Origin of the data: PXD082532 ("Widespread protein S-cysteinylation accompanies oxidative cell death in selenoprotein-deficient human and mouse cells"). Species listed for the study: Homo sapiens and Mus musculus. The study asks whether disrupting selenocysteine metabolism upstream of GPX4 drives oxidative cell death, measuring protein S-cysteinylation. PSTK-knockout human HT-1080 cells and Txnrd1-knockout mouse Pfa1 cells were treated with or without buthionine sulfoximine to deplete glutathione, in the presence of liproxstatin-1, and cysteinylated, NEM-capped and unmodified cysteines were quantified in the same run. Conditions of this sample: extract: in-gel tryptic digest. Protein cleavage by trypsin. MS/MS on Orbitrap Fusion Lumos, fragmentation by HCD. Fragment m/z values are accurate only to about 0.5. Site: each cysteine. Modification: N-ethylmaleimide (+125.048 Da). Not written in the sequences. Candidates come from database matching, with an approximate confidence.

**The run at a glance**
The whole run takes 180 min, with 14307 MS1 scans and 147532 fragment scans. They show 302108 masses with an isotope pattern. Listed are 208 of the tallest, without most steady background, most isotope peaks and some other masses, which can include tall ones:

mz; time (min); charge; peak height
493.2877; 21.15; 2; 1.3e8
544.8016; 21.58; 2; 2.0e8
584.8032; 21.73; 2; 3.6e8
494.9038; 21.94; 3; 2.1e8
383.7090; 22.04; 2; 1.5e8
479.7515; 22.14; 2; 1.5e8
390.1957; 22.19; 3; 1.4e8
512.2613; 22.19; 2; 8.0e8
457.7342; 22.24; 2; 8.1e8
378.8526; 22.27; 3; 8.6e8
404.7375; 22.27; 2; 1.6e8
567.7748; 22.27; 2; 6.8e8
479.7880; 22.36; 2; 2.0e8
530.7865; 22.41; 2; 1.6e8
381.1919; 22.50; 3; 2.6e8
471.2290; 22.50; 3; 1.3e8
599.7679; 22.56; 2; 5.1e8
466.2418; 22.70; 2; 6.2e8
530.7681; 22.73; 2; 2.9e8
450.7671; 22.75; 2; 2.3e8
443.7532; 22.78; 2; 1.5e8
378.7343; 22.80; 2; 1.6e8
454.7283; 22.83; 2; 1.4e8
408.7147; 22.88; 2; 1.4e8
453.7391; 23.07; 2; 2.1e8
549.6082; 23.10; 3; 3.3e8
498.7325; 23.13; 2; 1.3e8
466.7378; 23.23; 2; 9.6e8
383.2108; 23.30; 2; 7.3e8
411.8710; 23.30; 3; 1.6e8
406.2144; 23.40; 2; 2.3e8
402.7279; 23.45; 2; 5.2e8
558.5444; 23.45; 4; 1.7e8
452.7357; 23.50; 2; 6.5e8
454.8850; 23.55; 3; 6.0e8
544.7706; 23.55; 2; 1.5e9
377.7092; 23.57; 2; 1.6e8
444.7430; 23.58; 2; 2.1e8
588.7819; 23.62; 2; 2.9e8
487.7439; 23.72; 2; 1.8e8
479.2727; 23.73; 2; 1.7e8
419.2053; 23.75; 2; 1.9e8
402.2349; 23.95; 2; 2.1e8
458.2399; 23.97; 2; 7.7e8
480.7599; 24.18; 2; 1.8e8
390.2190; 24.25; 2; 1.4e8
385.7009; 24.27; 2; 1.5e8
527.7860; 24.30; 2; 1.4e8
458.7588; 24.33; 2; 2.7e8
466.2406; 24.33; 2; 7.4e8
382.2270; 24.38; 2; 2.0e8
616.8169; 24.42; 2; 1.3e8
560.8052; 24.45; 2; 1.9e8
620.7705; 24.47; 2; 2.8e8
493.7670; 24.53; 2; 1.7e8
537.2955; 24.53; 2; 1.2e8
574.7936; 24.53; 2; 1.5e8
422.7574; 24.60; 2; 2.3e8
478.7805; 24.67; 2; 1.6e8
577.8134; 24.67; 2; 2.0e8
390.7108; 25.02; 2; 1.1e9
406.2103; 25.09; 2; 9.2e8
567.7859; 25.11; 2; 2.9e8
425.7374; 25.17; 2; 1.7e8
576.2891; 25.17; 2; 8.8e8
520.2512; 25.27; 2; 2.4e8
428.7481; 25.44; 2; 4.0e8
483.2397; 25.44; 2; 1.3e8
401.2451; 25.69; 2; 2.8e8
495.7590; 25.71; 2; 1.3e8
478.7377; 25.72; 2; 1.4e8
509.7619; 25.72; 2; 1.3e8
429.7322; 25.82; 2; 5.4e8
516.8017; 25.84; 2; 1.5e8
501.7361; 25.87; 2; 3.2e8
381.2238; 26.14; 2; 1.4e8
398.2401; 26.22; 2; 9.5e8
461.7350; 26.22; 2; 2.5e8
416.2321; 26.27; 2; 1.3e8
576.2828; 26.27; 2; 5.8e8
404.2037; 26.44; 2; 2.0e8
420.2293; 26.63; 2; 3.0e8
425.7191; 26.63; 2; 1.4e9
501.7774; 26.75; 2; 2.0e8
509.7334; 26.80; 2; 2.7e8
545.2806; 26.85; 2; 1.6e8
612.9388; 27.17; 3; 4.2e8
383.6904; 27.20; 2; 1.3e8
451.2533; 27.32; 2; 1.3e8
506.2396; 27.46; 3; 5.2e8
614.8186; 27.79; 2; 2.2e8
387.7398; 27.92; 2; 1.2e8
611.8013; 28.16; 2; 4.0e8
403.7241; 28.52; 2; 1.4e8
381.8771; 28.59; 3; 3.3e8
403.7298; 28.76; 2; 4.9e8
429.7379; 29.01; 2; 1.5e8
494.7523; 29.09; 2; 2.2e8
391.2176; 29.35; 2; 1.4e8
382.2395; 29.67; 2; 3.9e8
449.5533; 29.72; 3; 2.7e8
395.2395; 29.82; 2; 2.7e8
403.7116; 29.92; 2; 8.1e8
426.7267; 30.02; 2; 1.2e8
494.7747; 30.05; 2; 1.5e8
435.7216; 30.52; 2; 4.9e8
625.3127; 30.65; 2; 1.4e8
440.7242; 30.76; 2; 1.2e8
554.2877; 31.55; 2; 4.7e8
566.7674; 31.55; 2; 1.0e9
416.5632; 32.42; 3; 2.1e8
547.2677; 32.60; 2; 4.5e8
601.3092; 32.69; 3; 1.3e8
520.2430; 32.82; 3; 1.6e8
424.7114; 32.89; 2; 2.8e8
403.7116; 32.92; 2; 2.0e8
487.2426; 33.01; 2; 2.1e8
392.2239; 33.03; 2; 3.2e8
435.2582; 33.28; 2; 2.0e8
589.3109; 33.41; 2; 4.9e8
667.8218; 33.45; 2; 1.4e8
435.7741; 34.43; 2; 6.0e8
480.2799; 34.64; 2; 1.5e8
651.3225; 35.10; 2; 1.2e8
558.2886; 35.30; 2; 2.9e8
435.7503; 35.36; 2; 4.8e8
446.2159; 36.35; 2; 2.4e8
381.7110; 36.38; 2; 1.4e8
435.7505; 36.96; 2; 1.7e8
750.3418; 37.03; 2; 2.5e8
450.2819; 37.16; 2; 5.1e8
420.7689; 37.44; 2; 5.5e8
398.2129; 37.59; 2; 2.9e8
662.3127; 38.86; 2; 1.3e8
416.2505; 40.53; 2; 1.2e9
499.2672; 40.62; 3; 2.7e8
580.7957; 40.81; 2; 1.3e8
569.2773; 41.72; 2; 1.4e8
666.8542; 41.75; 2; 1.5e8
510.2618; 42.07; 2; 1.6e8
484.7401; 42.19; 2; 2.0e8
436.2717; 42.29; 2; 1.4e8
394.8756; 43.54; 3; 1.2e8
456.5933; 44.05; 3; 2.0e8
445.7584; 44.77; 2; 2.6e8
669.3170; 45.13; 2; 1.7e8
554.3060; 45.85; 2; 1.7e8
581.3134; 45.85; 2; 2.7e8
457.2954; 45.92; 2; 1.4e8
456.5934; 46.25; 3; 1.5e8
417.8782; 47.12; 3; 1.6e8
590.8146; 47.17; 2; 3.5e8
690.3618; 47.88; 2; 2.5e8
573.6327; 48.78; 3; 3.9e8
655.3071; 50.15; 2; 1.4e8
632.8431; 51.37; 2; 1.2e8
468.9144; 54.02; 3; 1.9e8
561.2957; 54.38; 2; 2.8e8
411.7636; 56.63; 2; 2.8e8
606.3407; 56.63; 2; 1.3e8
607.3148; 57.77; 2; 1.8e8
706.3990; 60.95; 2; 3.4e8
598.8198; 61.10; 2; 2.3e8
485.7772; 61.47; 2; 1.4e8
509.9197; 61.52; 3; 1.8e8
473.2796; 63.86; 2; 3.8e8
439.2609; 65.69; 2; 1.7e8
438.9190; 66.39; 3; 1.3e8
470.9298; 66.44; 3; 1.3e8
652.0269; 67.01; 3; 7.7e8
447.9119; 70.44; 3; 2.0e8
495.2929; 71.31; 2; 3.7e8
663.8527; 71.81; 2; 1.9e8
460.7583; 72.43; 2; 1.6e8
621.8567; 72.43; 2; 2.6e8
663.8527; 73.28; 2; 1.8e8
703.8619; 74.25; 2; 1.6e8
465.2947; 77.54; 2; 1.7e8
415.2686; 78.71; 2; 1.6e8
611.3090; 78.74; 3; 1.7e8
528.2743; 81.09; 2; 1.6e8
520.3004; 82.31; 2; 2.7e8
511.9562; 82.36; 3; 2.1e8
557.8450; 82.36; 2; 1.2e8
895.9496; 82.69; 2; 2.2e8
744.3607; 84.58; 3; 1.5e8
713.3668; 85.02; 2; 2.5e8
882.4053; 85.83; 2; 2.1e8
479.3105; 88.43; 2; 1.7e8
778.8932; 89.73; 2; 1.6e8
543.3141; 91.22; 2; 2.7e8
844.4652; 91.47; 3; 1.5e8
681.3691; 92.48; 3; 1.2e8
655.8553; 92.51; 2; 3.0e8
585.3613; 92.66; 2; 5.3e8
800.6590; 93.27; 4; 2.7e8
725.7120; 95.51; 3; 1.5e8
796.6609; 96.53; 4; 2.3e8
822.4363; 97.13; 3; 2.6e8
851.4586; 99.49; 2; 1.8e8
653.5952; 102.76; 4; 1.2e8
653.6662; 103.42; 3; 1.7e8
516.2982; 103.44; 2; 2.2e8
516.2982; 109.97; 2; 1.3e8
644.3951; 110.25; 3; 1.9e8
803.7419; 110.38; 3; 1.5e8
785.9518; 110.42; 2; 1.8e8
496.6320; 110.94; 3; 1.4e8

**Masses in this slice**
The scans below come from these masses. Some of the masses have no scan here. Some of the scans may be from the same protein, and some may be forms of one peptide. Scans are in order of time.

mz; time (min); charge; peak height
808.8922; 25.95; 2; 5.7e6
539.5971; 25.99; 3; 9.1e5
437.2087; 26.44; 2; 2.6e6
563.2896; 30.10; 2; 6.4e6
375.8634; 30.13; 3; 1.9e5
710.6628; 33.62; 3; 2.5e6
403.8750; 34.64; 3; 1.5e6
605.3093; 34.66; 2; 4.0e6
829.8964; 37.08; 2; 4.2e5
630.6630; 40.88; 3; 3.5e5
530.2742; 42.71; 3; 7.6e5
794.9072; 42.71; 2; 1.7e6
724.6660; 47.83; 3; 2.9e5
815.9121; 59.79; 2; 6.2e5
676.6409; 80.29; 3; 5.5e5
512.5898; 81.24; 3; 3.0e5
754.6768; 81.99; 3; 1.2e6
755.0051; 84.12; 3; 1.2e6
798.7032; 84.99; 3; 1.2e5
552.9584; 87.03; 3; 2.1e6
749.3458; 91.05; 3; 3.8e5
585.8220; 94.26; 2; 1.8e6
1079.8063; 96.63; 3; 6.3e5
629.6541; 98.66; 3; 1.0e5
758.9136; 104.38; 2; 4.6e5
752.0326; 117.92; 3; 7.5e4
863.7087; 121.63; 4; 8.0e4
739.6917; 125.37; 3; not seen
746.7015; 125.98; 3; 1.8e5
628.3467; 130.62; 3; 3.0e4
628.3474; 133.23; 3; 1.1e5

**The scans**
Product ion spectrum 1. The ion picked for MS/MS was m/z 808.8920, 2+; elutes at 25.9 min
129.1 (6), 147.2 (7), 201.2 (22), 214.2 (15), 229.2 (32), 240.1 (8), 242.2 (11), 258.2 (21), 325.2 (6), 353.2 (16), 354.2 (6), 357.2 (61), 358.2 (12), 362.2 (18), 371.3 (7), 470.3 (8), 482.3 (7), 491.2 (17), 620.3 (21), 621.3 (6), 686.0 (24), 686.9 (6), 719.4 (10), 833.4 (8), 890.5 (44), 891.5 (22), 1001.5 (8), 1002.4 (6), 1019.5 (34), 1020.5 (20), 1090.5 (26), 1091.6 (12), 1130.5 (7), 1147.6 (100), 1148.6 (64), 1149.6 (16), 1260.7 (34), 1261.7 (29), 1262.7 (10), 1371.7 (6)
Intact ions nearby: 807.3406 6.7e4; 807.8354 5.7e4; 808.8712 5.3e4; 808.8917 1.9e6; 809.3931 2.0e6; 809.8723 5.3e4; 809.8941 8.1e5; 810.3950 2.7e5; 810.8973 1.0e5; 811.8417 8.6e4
Interpretation: VEQLGAEGNVEESQK (0.99)
Protein: Putative RNA-binding protein Luc7-like 2 (LUC7L2, Q9Y383, Homo sapiens)
Fragment assignments:
1147.6 y11
1148.6 y11 13C
357.2 b3
890.5 y8
1260.7 y12
1019.5 y9
229.2 b2
1261.7 y12 13C
1090.5 y10
686.0 y13-H2O^2+
891.5 y8 13C
201.2 a2
620.3 y5
258.2 y2-NH3
1020.5 y9 13C
362.2 y3
491.2 y4
1091.6 y10 13C
358.2 b3 13C
719.4 y6
1001.5 y9-H2O
470.3 b4
833.4 y7
1130.5 y11-NH3
147.2 y1
129.1 y1-H2O
621.3 y5 13C
1371.7 y13-NH3

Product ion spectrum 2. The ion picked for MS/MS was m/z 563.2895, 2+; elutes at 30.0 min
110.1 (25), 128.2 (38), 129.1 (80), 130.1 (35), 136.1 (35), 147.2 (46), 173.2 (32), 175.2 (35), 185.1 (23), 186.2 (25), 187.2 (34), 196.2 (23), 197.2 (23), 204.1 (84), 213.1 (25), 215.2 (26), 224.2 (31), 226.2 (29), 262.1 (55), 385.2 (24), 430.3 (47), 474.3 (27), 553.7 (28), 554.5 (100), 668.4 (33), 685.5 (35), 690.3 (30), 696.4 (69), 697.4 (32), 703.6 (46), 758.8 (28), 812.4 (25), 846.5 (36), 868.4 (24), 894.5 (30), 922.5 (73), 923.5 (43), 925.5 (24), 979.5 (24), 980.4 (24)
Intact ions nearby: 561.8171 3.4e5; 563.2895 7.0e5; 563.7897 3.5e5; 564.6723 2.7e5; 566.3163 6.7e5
Interpretation: CRPLTPEGK (0.98)
Protein: NPC intracellular cholesterol transporter 1 (NPC1, O15118, Homo sapiens)
Fragment assignments:
554.5 parent-H2O^2+
204.1 y2
129.1 y1-H2O
922.5 b7
696.4 b5
430.3 y4
147.2 y1
923.5 b7 13C
697.4 b5 13C
186.2 y2-H2O
385.2 b2
979.5 b8

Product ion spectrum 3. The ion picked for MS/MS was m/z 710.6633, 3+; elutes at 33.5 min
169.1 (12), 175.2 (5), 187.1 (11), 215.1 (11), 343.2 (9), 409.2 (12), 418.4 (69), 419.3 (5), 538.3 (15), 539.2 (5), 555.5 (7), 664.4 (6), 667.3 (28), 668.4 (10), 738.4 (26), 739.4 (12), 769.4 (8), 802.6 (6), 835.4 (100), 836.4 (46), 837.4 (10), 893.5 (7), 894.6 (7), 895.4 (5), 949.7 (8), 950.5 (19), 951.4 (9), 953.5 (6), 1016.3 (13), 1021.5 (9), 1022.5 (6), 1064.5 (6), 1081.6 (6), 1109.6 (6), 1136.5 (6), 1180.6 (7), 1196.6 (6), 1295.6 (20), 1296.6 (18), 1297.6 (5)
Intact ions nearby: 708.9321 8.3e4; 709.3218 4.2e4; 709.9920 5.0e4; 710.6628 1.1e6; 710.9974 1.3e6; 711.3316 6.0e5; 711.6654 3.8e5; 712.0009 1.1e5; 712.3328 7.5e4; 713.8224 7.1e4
Interpretation: VDQALHTQTDADPAEEYAR (0.99)
Protein: Thimet oligopeptidase (THOP1, P52888, Homo sapiens)
Fragment assignments:
835.4 y7
418.4 y7^2+
836.4 y7 13C
667.3 y5
738.4 y6
1295.6 b12
950.5 y8
1296.6 b12 13C
538.3 y4
1016.3 y18^2+
739.4 y6 13C
409.2 y3
215.1 b2
187.1 a2
668.4 y5 13C
951.4 y8 13C
1021.5 y9
343.2 b3
894.6 y16^2+
555.5 b10^2+
1180.6 b11
893.5 b8
664.4 b6
1136.5 y10
802.6 y14^2+
1022.5 y9 13C
1109.6 b10
539.2 y4 13C
175.2 y1

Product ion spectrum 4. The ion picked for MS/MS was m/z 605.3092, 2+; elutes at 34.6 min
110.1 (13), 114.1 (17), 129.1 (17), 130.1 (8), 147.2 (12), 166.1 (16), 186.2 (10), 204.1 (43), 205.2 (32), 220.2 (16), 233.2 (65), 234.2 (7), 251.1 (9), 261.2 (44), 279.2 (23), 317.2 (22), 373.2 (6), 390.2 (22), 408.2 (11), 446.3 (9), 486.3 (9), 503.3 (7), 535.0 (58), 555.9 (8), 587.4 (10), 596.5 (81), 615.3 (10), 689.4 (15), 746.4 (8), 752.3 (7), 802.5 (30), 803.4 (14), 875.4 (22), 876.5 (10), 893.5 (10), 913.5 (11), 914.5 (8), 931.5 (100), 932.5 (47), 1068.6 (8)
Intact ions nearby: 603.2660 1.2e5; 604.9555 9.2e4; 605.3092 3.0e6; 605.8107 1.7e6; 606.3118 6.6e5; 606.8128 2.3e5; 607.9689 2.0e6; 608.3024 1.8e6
Interpretation: [+42.0106]-VHELNEEIGK (0.85) / other (0.15)
Protein: Putative RNA-binding protein Luc7-like 2 (LUC7L2, Q9Y383, Homo sapiens) (or a close relative)
Fragment assignments:
931.5 y8
596.5 parent-H2O^2+
535.0 y9^2+
932.5 y8 13C
261.2 b2-H2O
204.1 y2
802.5 y7
279.2 b2
317.2 y3
390.2 b3-H2O
875.4 b7-H2O
129.1 y1-H2O
114.1 a1
689.4 y6
803.4 y7 13C
110.1 imm H
147.2 y1
913.5 y8-H2O
408.2 b3
893.5 b7
186.2 y2-H2O
876.5 b7-H2O 13C
251.1 a2
446.3 y4
746.4 b6-H2O
1068.6 y9
503.3 b4-H2O

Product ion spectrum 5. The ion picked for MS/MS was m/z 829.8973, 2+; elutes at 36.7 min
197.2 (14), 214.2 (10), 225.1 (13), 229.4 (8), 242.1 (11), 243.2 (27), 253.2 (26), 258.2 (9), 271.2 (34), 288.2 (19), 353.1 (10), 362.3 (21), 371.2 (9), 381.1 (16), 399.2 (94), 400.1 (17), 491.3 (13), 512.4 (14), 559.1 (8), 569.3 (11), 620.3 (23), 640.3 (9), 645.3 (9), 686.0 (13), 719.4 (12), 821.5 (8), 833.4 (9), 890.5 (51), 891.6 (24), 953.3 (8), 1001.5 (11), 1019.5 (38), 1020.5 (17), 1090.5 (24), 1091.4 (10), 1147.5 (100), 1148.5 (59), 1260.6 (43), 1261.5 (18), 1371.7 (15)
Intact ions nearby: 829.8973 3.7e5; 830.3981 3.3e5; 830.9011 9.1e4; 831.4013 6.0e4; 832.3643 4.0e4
Compared with scan 1, the neutral mass is about 42.01 Da heavier. The peaks in common include that scan's y5, y6, y7, y8, y9, y10, y11 and y12. Shifted by that mass: that scan's b2 to 271.2, b3 to 399.2, b4 to 512.4.
Interpretation: [+42.0106]-VEQLGAEGNVEESQK (0.85) / other (0.15)
Protein: Putative RNA-binding protein Luc7-like 2 (LUC7L2, Q9Y383, Homo sapiens)
Fragment assignments:
1147.5 y11
399.2 b3
1148.5 y11 13C
890.5 y8
1260.6 y12
1019.5 y9
271.2 b2
243.2 a2
253.2 b2-H2O
891.6 y8 13C
1090.5 y10
620.3 y5
362.3 y3
1261.5 y12 13C
1020.5 y9 13C
400.1 b3 13C
381.1 b3-H2O
1371.7 y13-NH3
512.4 b4
686.0 y13-H2O^2+
491.3 y4
719.4 y6
569.3 b5
1001.5 y9-H2O
1091.4 y10 13C
258.2 y2-NH3
371.2 a3
833.4 y7
640.3 b6

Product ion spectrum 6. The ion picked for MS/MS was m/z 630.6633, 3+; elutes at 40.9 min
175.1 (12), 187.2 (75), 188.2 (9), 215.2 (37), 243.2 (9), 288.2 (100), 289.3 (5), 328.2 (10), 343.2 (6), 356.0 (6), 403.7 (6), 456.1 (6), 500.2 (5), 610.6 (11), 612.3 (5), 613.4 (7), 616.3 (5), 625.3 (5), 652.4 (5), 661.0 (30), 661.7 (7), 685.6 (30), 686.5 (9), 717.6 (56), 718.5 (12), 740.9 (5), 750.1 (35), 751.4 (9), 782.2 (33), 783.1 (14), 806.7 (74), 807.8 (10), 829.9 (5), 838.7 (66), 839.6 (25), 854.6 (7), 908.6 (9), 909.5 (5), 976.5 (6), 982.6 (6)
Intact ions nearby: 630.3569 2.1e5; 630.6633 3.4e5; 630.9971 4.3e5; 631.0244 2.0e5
Interpretation: TILEITSRPQPSSSAM[+15.9949]R (0.99)
Protein: Dedicator of cytokinesis protein 4 (DOCK4, Q8N1I0, Homo sapiens)
Fragment assignments:
187.2 a2
838.7 y15^2+
717.6 y13^2+
215.2 b2
782.2 y14^2+
661.0 y12^2+
175.1 y1
610.6 y11^2+ or b11-NH3^2+
328.2 b3
976.5 y9

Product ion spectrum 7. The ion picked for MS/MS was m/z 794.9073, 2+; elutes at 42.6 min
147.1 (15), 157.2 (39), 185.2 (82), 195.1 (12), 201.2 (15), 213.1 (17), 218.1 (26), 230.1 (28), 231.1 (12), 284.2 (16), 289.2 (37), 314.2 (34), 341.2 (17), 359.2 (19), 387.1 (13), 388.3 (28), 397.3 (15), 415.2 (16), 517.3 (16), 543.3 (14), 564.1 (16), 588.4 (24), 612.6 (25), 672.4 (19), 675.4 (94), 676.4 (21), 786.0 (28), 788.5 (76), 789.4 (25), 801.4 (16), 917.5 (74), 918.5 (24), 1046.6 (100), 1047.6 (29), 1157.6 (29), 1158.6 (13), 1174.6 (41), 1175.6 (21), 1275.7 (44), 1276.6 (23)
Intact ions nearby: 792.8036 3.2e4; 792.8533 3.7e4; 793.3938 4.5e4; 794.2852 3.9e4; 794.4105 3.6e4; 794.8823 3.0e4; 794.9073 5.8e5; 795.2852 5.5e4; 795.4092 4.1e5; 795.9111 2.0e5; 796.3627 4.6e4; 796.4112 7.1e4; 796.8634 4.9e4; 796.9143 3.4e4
Interpretation: LAETQEEISAEVAAK (0.99)
Protein: Putative RNA-binding protein Luc7-like 2 (LUC7L2, Q9Y383, Homo sapiens)
Fragment assignments:
1046.6 y10
675.4 y7
185.2 b2
788.5 y8
917.5 y9
1275.7 y12
1174.6 y11
157.2 a2
289.2 y3
314.2 b3
1047.6 y10 13C
1157.6 y11-NH3
388.3 y4
786.0 parent-H2O^2+
218.1 y2
789.4 y8 13C
588.4 y6
918.5 y9 13C
1276.6 y12 13C
1175.6 y11 13C
676.4 y7 13C
672.4 b6
801.4 b7
415.2 b4
517.3 y5
201.2 y2-NH3
147.1 y1
397.3 b4-H2O
543.3 b5
1158.6 y11-NH3 13C

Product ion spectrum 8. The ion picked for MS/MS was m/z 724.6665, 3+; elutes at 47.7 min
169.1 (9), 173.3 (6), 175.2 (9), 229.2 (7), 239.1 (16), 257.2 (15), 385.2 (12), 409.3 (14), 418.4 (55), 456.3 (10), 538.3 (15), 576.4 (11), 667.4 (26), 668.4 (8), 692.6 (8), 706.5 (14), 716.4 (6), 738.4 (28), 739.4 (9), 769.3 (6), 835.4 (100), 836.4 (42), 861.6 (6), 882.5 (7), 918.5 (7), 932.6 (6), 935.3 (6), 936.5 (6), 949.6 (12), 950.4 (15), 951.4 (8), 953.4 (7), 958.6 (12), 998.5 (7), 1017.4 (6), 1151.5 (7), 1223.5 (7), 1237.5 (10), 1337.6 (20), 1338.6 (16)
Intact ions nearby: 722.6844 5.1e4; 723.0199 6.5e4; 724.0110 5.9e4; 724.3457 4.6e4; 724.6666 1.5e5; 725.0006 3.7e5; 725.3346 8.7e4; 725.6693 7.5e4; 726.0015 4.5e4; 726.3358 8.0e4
Against scan 3, this peptide measures about 42.01 Da heavier. Shared peaks include scan 3's y1, y3, y4, y5, y6, y7, y7^2+ and y8. Moved by the same mass, divided by the ion's charge: that scan's b2 to 257.2, b3 to 385.2, b6 to 706.5, b10 to 1151.5, b10^2+ to 576.4.
Interpretation: [+42.0106]-VDQALHTQTDADPAEEYAR (0.85) / other (0.15)
Protein: Thimet oligopeptidase (THOP1, P52888, Homo sapiens)
Fragment assignments:
835.4 y7
418.4 y7^2+
836.4 y7 13C
738.4 y6
667.4 y5
1337.6 b12
1338.6 b12 13C
239.1 b2-H2O
257.2 b2
950.4 y8
538.3 y4
706.5 b6
409.3 y3
949.6 y17-H2O^2+
385.2 b3
958.6 y17^2+
576.4 b10^2+
1237.5 y11
456.3 b4
739.4 y6 13C
175.2 y1
668.4 y5 13C
951.4 y8 13C
882.5 b16^2+
1151.5 b10
918.5 b8-NH3

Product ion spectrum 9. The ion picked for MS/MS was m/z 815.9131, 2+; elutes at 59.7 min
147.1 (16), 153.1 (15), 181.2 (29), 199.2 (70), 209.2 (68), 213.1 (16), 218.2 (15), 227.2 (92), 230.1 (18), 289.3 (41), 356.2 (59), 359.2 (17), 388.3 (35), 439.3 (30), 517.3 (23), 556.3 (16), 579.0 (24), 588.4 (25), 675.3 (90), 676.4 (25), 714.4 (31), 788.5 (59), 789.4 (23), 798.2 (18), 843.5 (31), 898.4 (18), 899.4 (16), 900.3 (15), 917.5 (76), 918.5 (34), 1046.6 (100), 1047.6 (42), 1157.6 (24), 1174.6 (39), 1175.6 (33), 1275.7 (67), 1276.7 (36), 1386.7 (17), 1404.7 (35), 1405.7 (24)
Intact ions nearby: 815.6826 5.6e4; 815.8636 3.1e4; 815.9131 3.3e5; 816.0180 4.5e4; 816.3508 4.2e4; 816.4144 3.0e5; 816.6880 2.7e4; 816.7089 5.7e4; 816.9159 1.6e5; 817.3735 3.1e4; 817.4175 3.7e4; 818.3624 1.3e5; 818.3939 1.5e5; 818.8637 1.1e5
Relative to scan 7, the neutral mass is about 42.01 Da heavier. Recurring here: scan 7's y5, y6, y7, y8, y9, y10, y11 and y12. Moved by the same mass: that scan's b2 to 227.2, b3 to 356.2, b6 to 714.4, b7 to 843.5.
Interpretation: [+42.0106]-LAETQEEISAEVAAK (0.75) / other (0.25)
Protein: Putative RNA-binding protein Luc7-like 2 (LUC7L2, Q9Y383, Homo sapiens), if the peptide is right
Fragment assignments:
1046.6 y10
227.2 b2
675.3 y7
917.5 y9
199.2 a2
209.2 b2-H2O
1275.7 y12
788.5 y8
356.2 b3
1047.6 y10 13C
289.3 y3
1174.6 y11
1276.7 y12 13C
1404.7 y13
388.3 y4
918.5 y9 13C
1175.6 y11 13C
714.4 b6
843.5 b7
439.3 b4-H2O
676.4 y7 13C
588.4 y6
1157.6 y11-NH3
1405.7 y13 13C
579.0 y11-H2O^2+
517.3 y5
789.4 y8 13C
1386.7 y13-H2O
147.1 y1
218.2 y2

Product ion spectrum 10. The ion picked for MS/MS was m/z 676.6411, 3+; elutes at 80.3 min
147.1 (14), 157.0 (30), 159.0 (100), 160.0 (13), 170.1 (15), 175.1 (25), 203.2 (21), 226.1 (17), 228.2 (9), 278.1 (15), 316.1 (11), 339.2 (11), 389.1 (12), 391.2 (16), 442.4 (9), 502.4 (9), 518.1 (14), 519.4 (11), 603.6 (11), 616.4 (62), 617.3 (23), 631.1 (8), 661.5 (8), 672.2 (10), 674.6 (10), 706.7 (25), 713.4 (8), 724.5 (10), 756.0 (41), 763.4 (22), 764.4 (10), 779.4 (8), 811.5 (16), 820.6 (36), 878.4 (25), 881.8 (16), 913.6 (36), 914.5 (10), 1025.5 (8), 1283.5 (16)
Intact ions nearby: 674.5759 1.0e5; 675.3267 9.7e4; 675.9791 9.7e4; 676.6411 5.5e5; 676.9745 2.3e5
Interpretation: SDWEVKEEM[+15.9949]DFPQLMK (0.99)
Protein: Eukaryotic translation initiation factor 3 subunit D (EIF3D, O15371, Homo sapiens)
Fragment assignments:
159.0 imm W
616.4 y5
756.0 y12^2+
820.6 y13^2+
913.6 y14^2+
706.7 b11^2+ or y11^2+
175.1 a2
878.4 y7
763.4 y6
203.2 b2
1283.5 y10
391.2 y3
278.1 y2
147.1 y1
518.1 b4
389.1 b3
764.4 y6 13C
502.4 b8^2+
1025.5 y8

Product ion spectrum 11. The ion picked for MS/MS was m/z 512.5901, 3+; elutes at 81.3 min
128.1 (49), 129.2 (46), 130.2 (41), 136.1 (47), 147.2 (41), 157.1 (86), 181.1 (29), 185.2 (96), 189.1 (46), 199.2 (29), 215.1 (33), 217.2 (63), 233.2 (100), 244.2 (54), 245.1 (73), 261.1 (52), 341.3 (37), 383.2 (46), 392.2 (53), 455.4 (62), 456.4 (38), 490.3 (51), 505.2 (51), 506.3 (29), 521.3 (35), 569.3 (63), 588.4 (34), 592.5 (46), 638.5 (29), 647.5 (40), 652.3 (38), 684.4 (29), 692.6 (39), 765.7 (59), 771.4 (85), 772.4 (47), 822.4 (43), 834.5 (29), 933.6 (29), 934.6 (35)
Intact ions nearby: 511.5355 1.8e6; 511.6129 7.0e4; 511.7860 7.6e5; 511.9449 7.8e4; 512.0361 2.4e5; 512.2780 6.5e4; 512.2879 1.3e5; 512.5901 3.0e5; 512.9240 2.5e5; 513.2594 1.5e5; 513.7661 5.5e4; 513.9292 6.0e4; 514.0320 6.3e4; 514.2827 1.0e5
Interpretation: FLPM[+15.9949]FLSDNPNPK (0.99)
Protein: NPC intracellular cholesterol transporter 1 (NPC1, O15118, Homo sapiens)
Fragment assignments:
233.2 a2
771.4 y7
569.3 y5
455.4 y4
244.2 y2
505.2 b4
772.4 y7 13C
383.2 b6^2+
147.2 y1
652.3 b5
834.5 b7-H2O
638.5 y11^2+
684.4 y6

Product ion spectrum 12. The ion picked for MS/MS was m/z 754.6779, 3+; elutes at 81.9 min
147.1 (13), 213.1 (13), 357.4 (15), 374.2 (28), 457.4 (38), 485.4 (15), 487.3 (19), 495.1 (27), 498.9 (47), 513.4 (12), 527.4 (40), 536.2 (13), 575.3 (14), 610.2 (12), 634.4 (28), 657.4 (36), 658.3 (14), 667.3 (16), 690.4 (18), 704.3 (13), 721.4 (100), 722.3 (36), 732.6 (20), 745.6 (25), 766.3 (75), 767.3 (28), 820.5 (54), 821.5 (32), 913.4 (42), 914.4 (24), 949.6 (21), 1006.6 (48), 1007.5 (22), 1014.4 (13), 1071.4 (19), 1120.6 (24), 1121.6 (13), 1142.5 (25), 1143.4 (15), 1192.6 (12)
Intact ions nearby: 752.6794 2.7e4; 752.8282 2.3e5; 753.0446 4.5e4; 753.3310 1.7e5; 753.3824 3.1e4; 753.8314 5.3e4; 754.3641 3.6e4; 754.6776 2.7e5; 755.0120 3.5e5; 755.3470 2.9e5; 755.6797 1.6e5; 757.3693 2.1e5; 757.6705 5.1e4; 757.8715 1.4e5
Interpretation: CEHDGVM[+15.9949]TGANGEVSFINIK (0.99)
Protein: Eukaryotic translation initiation factor 3 subunit D (EIF3D, O15371, Homo sapiens)
Fragment assignments:
721.4 y6
766.3 b6
820.5 y7
1006.6 y9
913.4 b7
457.4 b7^2+
657.4 b12^2+
722.3 y6 13C
821.5 y7 13C
767.3 b6 13C
374.2 y3
634.4 y5
495.1 b3
1142.5 b10
914.4 b7 13C
1120.6 y10
1007.5 y9 13C
949.6 y8
1071.4 b9
487.3 y4
667.3 b5
1143.4 b10 13C
147.1 y1
1121.6 y10 13C
704.3 y6-NH3
536.2 b9^2+
1014.4 b8
610.2 b4

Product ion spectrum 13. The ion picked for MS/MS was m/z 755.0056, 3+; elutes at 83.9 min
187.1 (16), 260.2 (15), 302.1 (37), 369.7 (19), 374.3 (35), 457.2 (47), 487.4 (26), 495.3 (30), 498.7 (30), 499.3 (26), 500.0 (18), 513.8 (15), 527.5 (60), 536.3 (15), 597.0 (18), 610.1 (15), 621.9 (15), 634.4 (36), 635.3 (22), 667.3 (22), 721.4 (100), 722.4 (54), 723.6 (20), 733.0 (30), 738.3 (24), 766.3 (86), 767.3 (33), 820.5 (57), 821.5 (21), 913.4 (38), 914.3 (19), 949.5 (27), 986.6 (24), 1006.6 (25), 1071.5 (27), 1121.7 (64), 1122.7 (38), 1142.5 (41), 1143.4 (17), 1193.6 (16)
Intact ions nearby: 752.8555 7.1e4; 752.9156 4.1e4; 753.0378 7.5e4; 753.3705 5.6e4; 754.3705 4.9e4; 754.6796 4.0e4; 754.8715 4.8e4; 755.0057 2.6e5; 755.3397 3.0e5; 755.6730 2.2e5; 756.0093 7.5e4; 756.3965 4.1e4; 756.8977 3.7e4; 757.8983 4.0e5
Relative to scan 12, this peptide measures about 0.98 Da heavier. The peaks in common include scan 12's b10, y3, y4, y5, y6, y7, y8 and y9.
Interpretation: CEHDGVM[+15.9949]TGAN[+0.9840]GEVSFINIK (0.95)
Protein: Eukaryotic translation initiation factor 3 subunit D (EIF3D, O15371, Homo sapiens)
Fragment assignments:
721.4 y6
766.3 b6
1121.7 y10
820.5 y7
457.2 b7^2+
1142.5 b10
913.4 b7
1122.7 y10 13C
634.4 y5
374.3 y3
767.3 b6 13C
495.3 b3
949.5 y8
1071.5 b9
487.4 y4
1006.6 y9
738.3 a6
667.3 b5
821.5 y7 13C
914.3 b7 13C
597.0 y11^2+
1143.4 b10 13C
610.1 b4
260.2 y2
536.3 b9^2+

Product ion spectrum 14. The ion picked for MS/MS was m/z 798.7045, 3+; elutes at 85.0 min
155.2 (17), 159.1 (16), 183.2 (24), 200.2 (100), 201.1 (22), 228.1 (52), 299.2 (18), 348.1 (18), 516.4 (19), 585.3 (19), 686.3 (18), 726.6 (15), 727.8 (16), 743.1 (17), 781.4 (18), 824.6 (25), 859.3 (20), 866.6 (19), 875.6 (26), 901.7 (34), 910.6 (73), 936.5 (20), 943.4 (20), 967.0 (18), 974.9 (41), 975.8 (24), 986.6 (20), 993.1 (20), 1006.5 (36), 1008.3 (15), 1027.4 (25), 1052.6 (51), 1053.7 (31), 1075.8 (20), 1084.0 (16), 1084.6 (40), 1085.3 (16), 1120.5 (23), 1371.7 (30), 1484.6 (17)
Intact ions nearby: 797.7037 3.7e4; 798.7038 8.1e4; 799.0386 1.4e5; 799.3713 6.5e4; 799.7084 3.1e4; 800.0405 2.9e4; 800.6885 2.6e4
Interpretation: NLAM[+15.9949]EATYINHNFSQQCLR (0.99)
Protein: Eukaryotic translation initiation factor 3 subunit D (EIF3D, O15371, Homo sapiens)
Fragment assignments:
200.2 a2
910.6 b8 or y14^2+
228.1 b2
974.9 y15^2+
1006.5 y7
901.7 y14-H2O^2+
1371.7 y10
824.6 y12^2+
1120.5 y8
859.3 y6
516.4 y3
299.2 b3
1484.6 y11
743.1 y11^2+
1084.0 y17^2+

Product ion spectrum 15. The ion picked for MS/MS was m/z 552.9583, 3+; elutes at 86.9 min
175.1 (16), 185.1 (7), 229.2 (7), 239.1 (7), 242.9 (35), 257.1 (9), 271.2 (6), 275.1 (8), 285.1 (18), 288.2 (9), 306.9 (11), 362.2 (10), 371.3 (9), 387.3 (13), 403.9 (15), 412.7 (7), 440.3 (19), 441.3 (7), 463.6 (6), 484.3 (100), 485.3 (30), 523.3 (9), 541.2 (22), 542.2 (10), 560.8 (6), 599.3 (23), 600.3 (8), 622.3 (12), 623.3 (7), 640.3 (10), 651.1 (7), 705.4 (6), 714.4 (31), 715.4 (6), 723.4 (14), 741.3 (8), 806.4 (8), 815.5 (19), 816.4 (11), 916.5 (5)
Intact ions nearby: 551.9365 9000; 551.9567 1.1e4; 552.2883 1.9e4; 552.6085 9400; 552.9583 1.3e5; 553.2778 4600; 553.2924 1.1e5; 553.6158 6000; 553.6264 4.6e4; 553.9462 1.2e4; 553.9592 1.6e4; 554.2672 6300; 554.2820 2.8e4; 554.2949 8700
Interpretation: [+42.0106]-IFHTVTTTDDPVIR (0.90)
Protein: Eukaryotic translation initiation factor 3 subunit D (EIF3D, O15371, Homo sapiens)
Fragment assignments:
484.3 y4
242.9 y4^2+
714.4 y6
485.3 y4 13C
599.3 y5
541.2 b4
440.3 b3
815.5 y7
285.1 b2-H2O
175.1 y1
723.4 b6-H2O
387.3 y3
622.3 b5-H2O
816.4 y7 13C
640.3 b5
542.2 b4 13C
288.2 y2
371.3 b6^2+
523.3 b4-H2O
741.3 b6
275.1 a2
412.7 b7-H2O^2+
441.3 b3 13C
715.4 y6 13C
916.5 y8

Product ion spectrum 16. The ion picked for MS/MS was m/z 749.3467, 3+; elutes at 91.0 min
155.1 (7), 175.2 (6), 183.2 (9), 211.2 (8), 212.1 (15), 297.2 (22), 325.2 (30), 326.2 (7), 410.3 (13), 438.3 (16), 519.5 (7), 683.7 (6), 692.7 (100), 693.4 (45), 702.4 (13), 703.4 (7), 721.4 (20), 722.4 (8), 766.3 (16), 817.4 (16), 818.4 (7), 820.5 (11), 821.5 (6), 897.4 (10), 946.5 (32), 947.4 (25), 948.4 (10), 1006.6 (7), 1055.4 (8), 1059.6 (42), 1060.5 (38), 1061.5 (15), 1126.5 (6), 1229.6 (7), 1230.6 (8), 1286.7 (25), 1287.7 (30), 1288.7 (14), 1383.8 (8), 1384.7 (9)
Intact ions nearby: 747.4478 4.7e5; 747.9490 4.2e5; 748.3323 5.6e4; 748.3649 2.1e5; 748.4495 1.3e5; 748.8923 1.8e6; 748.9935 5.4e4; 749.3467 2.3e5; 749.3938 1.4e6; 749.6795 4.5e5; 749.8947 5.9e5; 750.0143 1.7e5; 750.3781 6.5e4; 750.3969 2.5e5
Compared with scan 12, the neutral mass is about 15.99 Da lighter. Shared peaks include that scan's b6, y6, y7 and y9. Moved by the same mass: that scan's b7 to 897.4, b9 to 1055.4, b10 to 1126.5.
Interpretation: CEHDGVMTGANGEVSFINIK (0.90)
Protein: Eukaryotic translation initiation factor 3 subunit D (EIF3D, O15371, Homo sapiens)
Fragment assignments:
325.2 b5-H2O^2+
721.4 y6
766.3 b6
820.5 y7
897.4 b7
722.4 y6 13C
1055.4 b9
1230.6 y12-H2O
1006.6 y9
1126.5 b10
821.5 y7 13C

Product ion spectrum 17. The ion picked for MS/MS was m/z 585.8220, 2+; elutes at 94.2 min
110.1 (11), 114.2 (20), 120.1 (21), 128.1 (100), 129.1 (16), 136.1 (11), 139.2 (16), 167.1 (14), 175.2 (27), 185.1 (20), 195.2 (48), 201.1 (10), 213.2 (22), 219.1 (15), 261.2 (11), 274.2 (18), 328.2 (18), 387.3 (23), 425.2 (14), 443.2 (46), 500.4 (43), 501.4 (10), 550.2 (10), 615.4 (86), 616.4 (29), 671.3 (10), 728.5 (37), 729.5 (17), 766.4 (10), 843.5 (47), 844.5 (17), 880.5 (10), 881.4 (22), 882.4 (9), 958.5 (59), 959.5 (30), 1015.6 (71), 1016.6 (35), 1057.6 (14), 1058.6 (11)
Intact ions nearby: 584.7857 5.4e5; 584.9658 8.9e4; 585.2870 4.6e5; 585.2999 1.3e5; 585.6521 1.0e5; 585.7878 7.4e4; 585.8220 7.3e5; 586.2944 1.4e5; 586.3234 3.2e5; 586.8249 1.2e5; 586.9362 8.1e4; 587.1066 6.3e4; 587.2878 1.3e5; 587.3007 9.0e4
Interpretation: [+42.0106]-LGDDIDLIVR (0.75) / other (0.25)
Protein: Eukaryotic translation initiation factor 3 subunit D (EIF3D, O15371, Homo sapiens), if the peptide is right
Fragment assignments:
128.1 a1
615.4 y5
1015.6 y9
958.5 y8
195.2 b2-H2O
843.5 y7
443.2 b4
500.4 y4
728.5 y6
1016.6 y9 13C
959.5 y8 13C
616.4 y5 13C
175.2 y1
387.3 y3
213.2 b2
185.1 a2
328.2 b3
274.2 y2
729.5 y6 13C
844.5 y7 13C
425.2 b4-H2O
766.4 b7-H2O
501.4 y4 13C
671.3 b6

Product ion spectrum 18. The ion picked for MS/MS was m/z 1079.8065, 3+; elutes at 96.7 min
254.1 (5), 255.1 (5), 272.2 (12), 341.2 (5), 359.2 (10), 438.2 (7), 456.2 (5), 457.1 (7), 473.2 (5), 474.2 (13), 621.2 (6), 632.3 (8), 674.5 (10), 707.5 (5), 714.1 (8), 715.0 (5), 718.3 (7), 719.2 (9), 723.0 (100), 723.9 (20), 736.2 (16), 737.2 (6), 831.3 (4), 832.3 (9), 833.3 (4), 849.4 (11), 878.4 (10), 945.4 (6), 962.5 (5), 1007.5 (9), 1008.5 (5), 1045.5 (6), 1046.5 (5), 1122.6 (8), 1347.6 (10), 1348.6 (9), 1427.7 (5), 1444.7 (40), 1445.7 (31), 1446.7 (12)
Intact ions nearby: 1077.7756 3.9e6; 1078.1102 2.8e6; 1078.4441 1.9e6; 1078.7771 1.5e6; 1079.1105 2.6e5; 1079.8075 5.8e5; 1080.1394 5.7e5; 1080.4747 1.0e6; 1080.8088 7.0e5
Interpretation: [+42.0106]-DNSDFDLLTVSETANEPPQDEGNSFNSPR (0.65) / other (0.35)
Protein: Eukaryotic translation initiation factor 3 subunit D (EIF3D, O15371, Homo sapiens), if the peptide is right
Fragment assignments:
723.0 y13^2+
1444.7 y13
1445.7 y13 13C
736.2 b6
474.2 b4
272.2 y2
849.4 b7
878.4 y8
359.2 y3
674.5 y12^2+
1347.6 y12
719.2 b6-NH3
1348.6 y12 13C
832.3 b7-NH3
1007.5 y9
1122.6 y10
457.1 b4-NH3
718.3 b6-H2O
1045.5 b9-H2O
737.2 b6 13C
621.2 b5
945.4 b8-NH3
962.5 b8
1427.7 y13-NH3
1008.5 y9 13C
707.5 y6
473.2 y4
831.3 b7-H2O
833.3 b7-NH3 13C

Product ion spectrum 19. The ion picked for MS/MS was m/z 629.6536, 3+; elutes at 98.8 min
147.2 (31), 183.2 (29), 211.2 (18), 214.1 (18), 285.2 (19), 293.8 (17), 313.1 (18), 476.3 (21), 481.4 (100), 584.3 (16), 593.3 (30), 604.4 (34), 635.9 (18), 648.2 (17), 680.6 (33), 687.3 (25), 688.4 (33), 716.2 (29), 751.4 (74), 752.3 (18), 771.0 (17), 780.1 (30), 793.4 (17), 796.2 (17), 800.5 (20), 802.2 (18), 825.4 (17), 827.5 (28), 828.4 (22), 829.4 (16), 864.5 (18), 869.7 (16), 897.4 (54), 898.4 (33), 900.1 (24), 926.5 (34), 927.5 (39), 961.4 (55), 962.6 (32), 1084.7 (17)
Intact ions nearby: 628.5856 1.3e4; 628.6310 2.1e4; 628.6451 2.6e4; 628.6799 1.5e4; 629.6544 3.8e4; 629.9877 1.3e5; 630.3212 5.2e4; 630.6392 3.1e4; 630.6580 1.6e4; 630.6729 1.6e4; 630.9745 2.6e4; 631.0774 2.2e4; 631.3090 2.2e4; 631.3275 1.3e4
Interpretation: KLFGFSFVPLM[+15.9949]QEDGR (0.99)
Protein: Dedicator of cytokinesis protein 4 (DOCK4, Q8N1I0, Homo sapiens)
Fragment assignments:
481.4 y8^2+
751.4 y6
961.4 y8
926.5 b8
604.4 y5 or y10^2+
680.6 b6
962.6 y8 13C
593.3 b5
827.5 b7
476.3 y4
214.1 a2 or y2-H2O
864.5 y7
752.3 y6 13C
648.2 y11^2+
771.0 b13^2+

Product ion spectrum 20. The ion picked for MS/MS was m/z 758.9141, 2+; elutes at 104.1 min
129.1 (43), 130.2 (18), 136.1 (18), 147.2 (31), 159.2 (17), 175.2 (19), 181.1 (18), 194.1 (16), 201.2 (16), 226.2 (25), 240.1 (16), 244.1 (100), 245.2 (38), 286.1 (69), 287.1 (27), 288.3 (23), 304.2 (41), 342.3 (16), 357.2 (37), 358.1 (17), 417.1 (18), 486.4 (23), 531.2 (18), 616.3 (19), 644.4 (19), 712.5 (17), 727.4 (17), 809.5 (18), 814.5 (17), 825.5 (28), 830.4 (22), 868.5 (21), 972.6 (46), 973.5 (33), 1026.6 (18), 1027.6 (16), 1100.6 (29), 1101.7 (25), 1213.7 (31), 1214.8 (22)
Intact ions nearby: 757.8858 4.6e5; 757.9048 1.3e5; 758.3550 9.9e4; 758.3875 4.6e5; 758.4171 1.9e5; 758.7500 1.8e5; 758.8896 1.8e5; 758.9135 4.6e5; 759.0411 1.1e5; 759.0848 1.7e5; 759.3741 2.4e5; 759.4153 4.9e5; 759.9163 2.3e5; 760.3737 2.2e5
Interpretation: [+42.0106]-NM[+15.9949]LQFNLQILPK (0.75) / other (0.25)
Protein: Eukaryotic translation initiation factor 3 subunit D (EIF3D, O15371, Homo sapiens), if the peptide is right
Fragment assignments:
244.1 y2
286.1 b2-H2O
972.6 y8
129.1 a1 or y1-H2O
304.2 b2
357.2 y3
973.5 y8 13C
1213.7 y10
147.2 y1
1100.6 y9
825.5 y7
226.2 y2-H2O
1101.7 y9 13C
1214.8 y10 13C
417.1 b3

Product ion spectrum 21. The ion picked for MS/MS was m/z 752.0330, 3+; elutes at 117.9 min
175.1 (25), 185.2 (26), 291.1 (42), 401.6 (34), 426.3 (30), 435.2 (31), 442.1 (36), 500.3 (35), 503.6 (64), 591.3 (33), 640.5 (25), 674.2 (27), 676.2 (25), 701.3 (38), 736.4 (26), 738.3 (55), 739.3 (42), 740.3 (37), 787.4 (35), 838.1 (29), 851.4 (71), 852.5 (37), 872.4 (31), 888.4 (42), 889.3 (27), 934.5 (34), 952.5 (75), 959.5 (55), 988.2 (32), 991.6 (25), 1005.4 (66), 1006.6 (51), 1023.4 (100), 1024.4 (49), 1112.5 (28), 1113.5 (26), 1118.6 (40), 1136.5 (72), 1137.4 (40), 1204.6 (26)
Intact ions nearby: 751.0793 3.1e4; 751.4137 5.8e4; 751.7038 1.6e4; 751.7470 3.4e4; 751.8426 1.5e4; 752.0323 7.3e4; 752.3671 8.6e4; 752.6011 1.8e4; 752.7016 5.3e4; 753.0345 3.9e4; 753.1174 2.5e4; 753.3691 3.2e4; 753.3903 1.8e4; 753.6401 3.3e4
Interpretation: TQGNVFATDAILATLM[+15.9949]SCTR (0.99)
Protein: Eukaryotic translation initiation factor 3 subunit D (EIF3D, O15371, Homo sapiens)
Fragment assignments:
1023.4 y8
952.5 y7
1136.5 y9
851.4 y6
1005.4 b10
503.6 b10^2+
738.3 y5
1006.6 b10 13C
1024.4 y8 13C
1137.4 y9 13C
1118.6 b11
701.3 b7-NH3
852.5 y6 13C
500.3 b5
934.5 b9
591.3 y4
426.3 y6^2+
175.1 y1

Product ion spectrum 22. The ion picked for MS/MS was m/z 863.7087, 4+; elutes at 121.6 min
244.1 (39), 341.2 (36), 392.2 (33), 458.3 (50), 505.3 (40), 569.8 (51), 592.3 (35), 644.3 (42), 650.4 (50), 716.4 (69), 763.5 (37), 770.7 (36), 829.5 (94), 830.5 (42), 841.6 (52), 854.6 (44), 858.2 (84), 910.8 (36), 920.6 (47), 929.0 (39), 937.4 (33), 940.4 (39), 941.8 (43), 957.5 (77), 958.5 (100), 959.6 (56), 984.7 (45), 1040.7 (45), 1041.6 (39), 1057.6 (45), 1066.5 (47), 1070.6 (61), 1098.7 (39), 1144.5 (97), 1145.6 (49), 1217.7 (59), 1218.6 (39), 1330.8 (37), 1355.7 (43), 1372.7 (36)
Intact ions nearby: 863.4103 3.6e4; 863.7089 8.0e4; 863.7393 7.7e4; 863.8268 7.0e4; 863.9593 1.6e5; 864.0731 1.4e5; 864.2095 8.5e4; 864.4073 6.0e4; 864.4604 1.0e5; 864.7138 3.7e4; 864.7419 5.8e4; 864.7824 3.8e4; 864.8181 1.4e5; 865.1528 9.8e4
Interpretation: [+42.0106]-HVILGTQQFKPNEFASQINLSVENAWGILR (0.85) / other (0.15)
Protein: Eukaryotic translation initiation factor 3 subunit D (EIF3D, O15371, Homo sapiens)
Fragment assignments:
958.5 y8
1144.5 y10
829.5 y7
458.3 y4
1145.6 y10 13C
920.6 b16^2+
1066.5 b9
1057.6 y9
984.7 b17^2+
830.5 y7 13C
644.3 y5
505.3 b4
392.2 b3

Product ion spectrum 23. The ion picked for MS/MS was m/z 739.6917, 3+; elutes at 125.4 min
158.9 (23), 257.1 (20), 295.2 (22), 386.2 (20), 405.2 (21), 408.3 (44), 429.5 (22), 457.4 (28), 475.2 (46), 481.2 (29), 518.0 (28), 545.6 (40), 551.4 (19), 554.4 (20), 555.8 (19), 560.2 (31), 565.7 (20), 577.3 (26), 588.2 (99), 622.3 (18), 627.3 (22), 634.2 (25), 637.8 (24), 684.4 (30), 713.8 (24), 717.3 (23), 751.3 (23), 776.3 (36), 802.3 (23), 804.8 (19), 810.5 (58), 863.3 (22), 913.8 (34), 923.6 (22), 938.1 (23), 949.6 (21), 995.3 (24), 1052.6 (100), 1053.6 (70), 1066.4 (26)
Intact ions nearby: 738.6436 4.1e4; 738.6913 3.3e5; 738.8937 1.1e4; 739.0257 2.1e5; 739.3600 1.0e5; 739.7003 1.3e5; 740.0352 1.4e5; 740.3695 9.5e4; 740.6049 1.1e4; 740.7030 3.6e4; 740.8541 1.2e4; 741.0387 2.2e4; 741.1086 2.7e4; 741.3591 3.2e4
Interpretation: [+42.0106]-TDSEIYEDAVELQQFFIK (0.85) / other (0.15)
Protein: Protein polybromo-1 (PBRM1, Q86U86, Homo sapiens)
Fragment assignments:
1052.6 y8
588.2 b5
1053.6 y8 13C
810.5 y6
475.2 b4
1066.4 b9
995.3 b8
751.3 b6
923.6 y7
554.4 y4

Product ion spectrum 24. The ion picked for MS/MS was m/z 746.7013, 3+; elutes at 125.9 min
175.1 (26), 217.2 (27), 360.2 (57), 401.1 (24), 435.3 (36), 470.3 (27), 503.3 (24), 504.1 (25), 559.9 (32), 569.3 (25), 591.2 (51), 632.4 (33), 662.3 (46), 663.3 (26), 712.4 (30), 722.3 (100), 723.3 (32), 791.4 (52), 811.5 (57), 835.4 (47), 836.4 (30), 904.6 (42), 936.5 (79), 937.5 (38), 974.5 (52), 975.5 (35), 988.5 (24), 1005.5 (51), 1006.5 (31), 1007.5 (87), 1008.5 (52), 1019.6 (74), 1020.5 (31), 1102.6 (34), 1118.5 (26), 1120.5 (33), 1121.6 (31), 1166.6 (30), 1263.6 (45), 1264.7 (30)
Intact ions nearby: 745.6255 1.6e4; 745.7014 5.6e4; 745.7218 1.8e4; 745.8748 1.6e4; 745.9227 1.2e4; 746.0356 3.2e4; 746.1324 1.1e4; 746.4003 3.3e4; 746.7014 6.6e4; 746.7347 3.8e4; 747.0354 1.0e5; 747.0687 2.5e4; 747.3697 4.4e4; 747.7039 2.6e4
Against scan 21, the neutral mass is about 16.00 Da lighter. Recurring here: scan 21's b10, b10^2+, b11, y1 and y4. Shifted by that mass: that scan's y5 to 722.3, y6 to 835.4, y7 to 936.5, y8 to 1007.5, y9 to 1120.5.
Interpretation: TQGNVFATDAILATLMSCTR (0.99)
Protein: Eukaryotic translation initiation factor 3 subunit D (EIF3D, O15371, Homo sapiens)
Fragment assignments:
722.3 y5
1007.5 y8
936.5 y7
1008.5 y8 13C
1005.5 b10
591.2 y4
835.4 y6
937.5 y7 13C
1120.5 y9
723.3 y5 13C
559.9 b11^2+
1006.5 b10 13C
836.4 y6 13C
1118.5 b11
175.1 y1
504.1 y3 or y8^2+
401.1 b4
988.5 b10-NH3
503.3 b10^2+

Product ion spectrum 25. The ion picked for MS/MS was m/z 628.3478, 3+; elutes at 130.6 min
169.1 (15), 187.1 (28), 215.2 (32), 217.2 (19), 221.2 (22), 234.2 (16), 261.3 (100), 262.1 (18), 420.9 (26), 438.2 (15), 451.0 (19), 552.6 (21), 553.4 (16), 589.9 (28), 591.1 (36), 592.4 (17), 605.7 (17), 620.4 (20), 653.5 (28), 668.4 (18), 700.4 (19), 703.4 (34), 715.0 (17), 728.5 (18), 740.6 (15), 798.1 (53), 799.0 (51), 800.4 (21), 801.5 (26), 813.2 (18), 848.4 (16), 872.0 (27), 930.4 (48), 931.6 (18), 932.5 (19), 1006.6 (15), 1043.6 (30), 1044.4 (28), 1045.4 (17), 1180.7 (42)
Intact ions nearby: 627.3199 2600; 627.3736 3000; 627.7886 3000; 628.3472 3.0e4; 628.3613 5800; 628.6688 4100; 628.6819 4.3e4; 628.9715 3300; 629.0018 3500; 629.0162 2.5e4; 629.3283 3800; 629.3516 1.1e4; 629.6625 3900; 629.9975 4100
Interpretation: [+42.0106]-VFDSLVHIINLLQDSK (0.85) / other (0.15)
Protein: Dedicator of cytokinesis protein 4 (DOCK4, Q8N1I0, Homo sapiens)
Fragment assignments:
261.3 a2
798.1 y14^2+
930.4 y8
1180.7 y10 or b10
591.1 y10^2+ or b10^2+
703.4 y6 or b6
1043.6 y9
420.9 b7^2+
800.4 y7-NH3
217.2 y2-NH3
931.6 y8 13C
234.2 y2
740.6 y13^2+

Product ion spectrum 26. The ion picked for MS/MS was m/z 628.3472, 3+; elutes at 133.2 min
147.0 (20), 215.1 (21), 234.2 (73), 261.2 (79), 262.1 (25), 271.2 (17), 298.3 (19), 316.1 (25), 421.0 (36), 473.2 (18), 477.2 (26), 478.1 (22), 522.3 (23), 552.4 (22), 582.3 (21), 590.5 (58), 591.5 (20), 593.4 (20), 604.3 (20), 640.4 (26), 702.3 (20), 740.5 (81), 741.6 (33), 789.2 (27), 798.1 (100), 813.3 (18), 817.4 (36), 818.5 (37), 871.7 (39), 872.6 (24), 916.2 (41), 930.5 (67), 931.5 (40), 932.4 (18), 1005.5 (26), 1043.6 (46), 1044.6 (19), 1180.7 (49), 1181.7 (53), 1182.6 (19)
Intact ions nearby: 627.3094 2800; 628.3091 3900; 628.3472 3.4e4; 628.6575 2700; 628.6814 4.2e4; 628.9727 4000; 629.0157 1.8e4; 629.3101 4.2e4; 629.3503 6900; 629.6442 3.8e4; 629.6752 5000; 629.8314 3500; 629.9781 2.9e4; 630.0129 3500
The same precursor as scan 25, but 3 min later. Shared peaks include scan 25's b7^2+, y2, y8, y9, y13^2+ and y14^2+.
Interpretation: [+42.0106]-VFDSLVHIINLLQDSK (0.85) / other (0.15)
Protein: Dedicator of cytokinesis protein 4 (DOCK4, Q8N1I0, Homo sapiens)
Fragment assignments:
798.1 y14^2+
740.5 y13^2+
261.2 a2
234.2 y2
930.5 y8
1180.7 y10 or b10
1043.6 y9
931.5 y8 13C
871.7 y15^2+
817.4 y7
421.0 b7^2+
477.2 y4
640.4 y11^2+
522.3 y9^2+
604.3 b5
1044.6 y9 13C
473.2 b4-H2O
271.2 b2-H2O

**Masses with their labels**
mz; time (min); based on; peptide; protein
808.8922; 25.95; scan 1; VEQLGAEGNVEESQK; LUC7L2
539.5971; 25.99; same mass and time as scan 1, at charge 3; VEQLGAEGNVEESQK; LUC7L2
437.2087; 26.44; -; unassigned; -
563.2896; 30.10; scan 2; CRPLTPEGK; NPC1
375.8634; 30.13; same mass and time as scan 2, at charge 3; CRPLTPEGK; NPC1
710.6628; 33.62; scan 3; VDQALHTQTDADPAEEYAR; THOP1
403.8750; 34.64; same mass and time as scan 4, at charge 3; [+42.0106]-VHELNEEIGK; LUC7L2 (or a close relative)
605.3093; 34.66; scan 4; [+42.0106]-VHELNEEIGK; LUC7L2 (or a close relative)
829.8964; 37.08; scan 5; [+42.0106]-VEQLGAEGNVEESQK; LUC7L2
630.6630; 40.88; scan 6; TILEITSRPQPSSSAM[+15.9949]R; DOCK4
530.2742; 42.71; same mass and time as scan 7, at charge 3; LAETQEEISAEVAAK; LUC7L2
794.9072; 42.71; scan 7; LAETQEEISAEVAAK; LUC7L2
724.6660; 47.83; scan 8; [+42.0106]-VDQALHTQTDADPAEEYAR; THOP1
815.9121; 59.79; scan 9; [+42.0106]-LAETQEEISAEVAAK (uncertain); LUC7L2, if the peptide is right
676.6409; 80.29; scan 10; SDWEVKEEM[+15.9949]DFPQLMK; EIF3D
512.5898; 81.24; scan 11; FLPM[+15.9949]FLSDNPNPK; NPC1
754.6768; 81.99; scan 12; CEHDGVM[+15.9949]TGANGEVSFINIK; EIF3D
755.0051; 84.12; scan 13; CEHDGVM[+15.9949]TGAN[+0.9840]GEVSFINIK; EIF3D
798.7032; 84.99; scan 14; NLAM[+15.9949]EATYINHNFSQQCLR; EIF3D
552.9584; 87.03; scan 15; [+42.0106]-IFHTVTTTDDPVIR; EIF3D
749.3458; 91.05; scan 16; CEHDGVMTGANGEVSFINIK; EIF3D
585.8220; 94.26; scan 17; [+42.0106]-LGDDIDLIVR (uncertain); EIF3D, if the peptide is right
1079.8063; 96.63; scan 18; [+42.0106]-DNSDFDLLTVSETANEPPQDEGNSFNSPR (uncertain); EIF3D, if the peptide is right
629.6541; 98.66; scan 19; KLFGFSFVPLM[+15.9949]QEDGR; DOCK4
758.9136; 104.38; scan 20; [+42.0106]-NM[+15.9949]LQFNLQILPK (uncertain); EIF3D, if the peptide is right
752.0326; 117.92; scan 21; TQGNVFATDAILATLM[+15.9949]SCTR; EIF3D
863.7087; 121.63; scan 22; [+42.0106]-HVILGTQQFKPNEFASQINLSVENAWGILR; EIF3D
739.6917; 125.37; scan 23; [+42.0106]-TDSEIYEDAVELQQFFIK; PBRM1
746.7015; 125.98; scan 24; TQGNVFATDAILATLMSCTR; EIF3D
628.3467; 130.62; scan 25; [+42.0106]-VFDSLVHIINLLQDSK; DOCK4
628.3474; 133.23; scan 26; [+42.0106]-VFDSLVHIINLLQDSK; DOCK4

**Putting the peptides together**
- Scans 1, 4, 5 and 7: 3 peptides of Putative RNA-binding protein Luc7-like 2 (LUC7L2, Q9Y383, Homo sapiens). These scans cover residues 108-122, 126-135 and 140-154 of its 392 residues. 1 of the peptides could also come from a close relative. Scan 9 may belong here too.
- Scans 2 and 11: 2 peptides of NPC intracellular cholesterol transporter 1 (NPC1, O15118, Homo sapiens). These scans cover residues 979-987 and 998-1010 of its 1278 residues.
- Scans 6, 19, 25 and 26: 3 peptides of Dedicator of cytokinesis protein 4 (DOCK4, Q8N1I0, Homo sapiens). These scans cover residues 501-516, 638-653 and 889-905 of its 1966 residues.
- Scans 10, 12, 13, 14, 15, 16, 21, 22 and 24: 6 peptides of Eukaryotic translation initiation factor 3 subunit D (EIF3D, O15371, Homo sapiens). These scans cover residues 166-181, 223-236, 241-260, 311-329, 375-394 and 463-492 of its 548 residues. Scans 17, 18 and 20 may belong here too.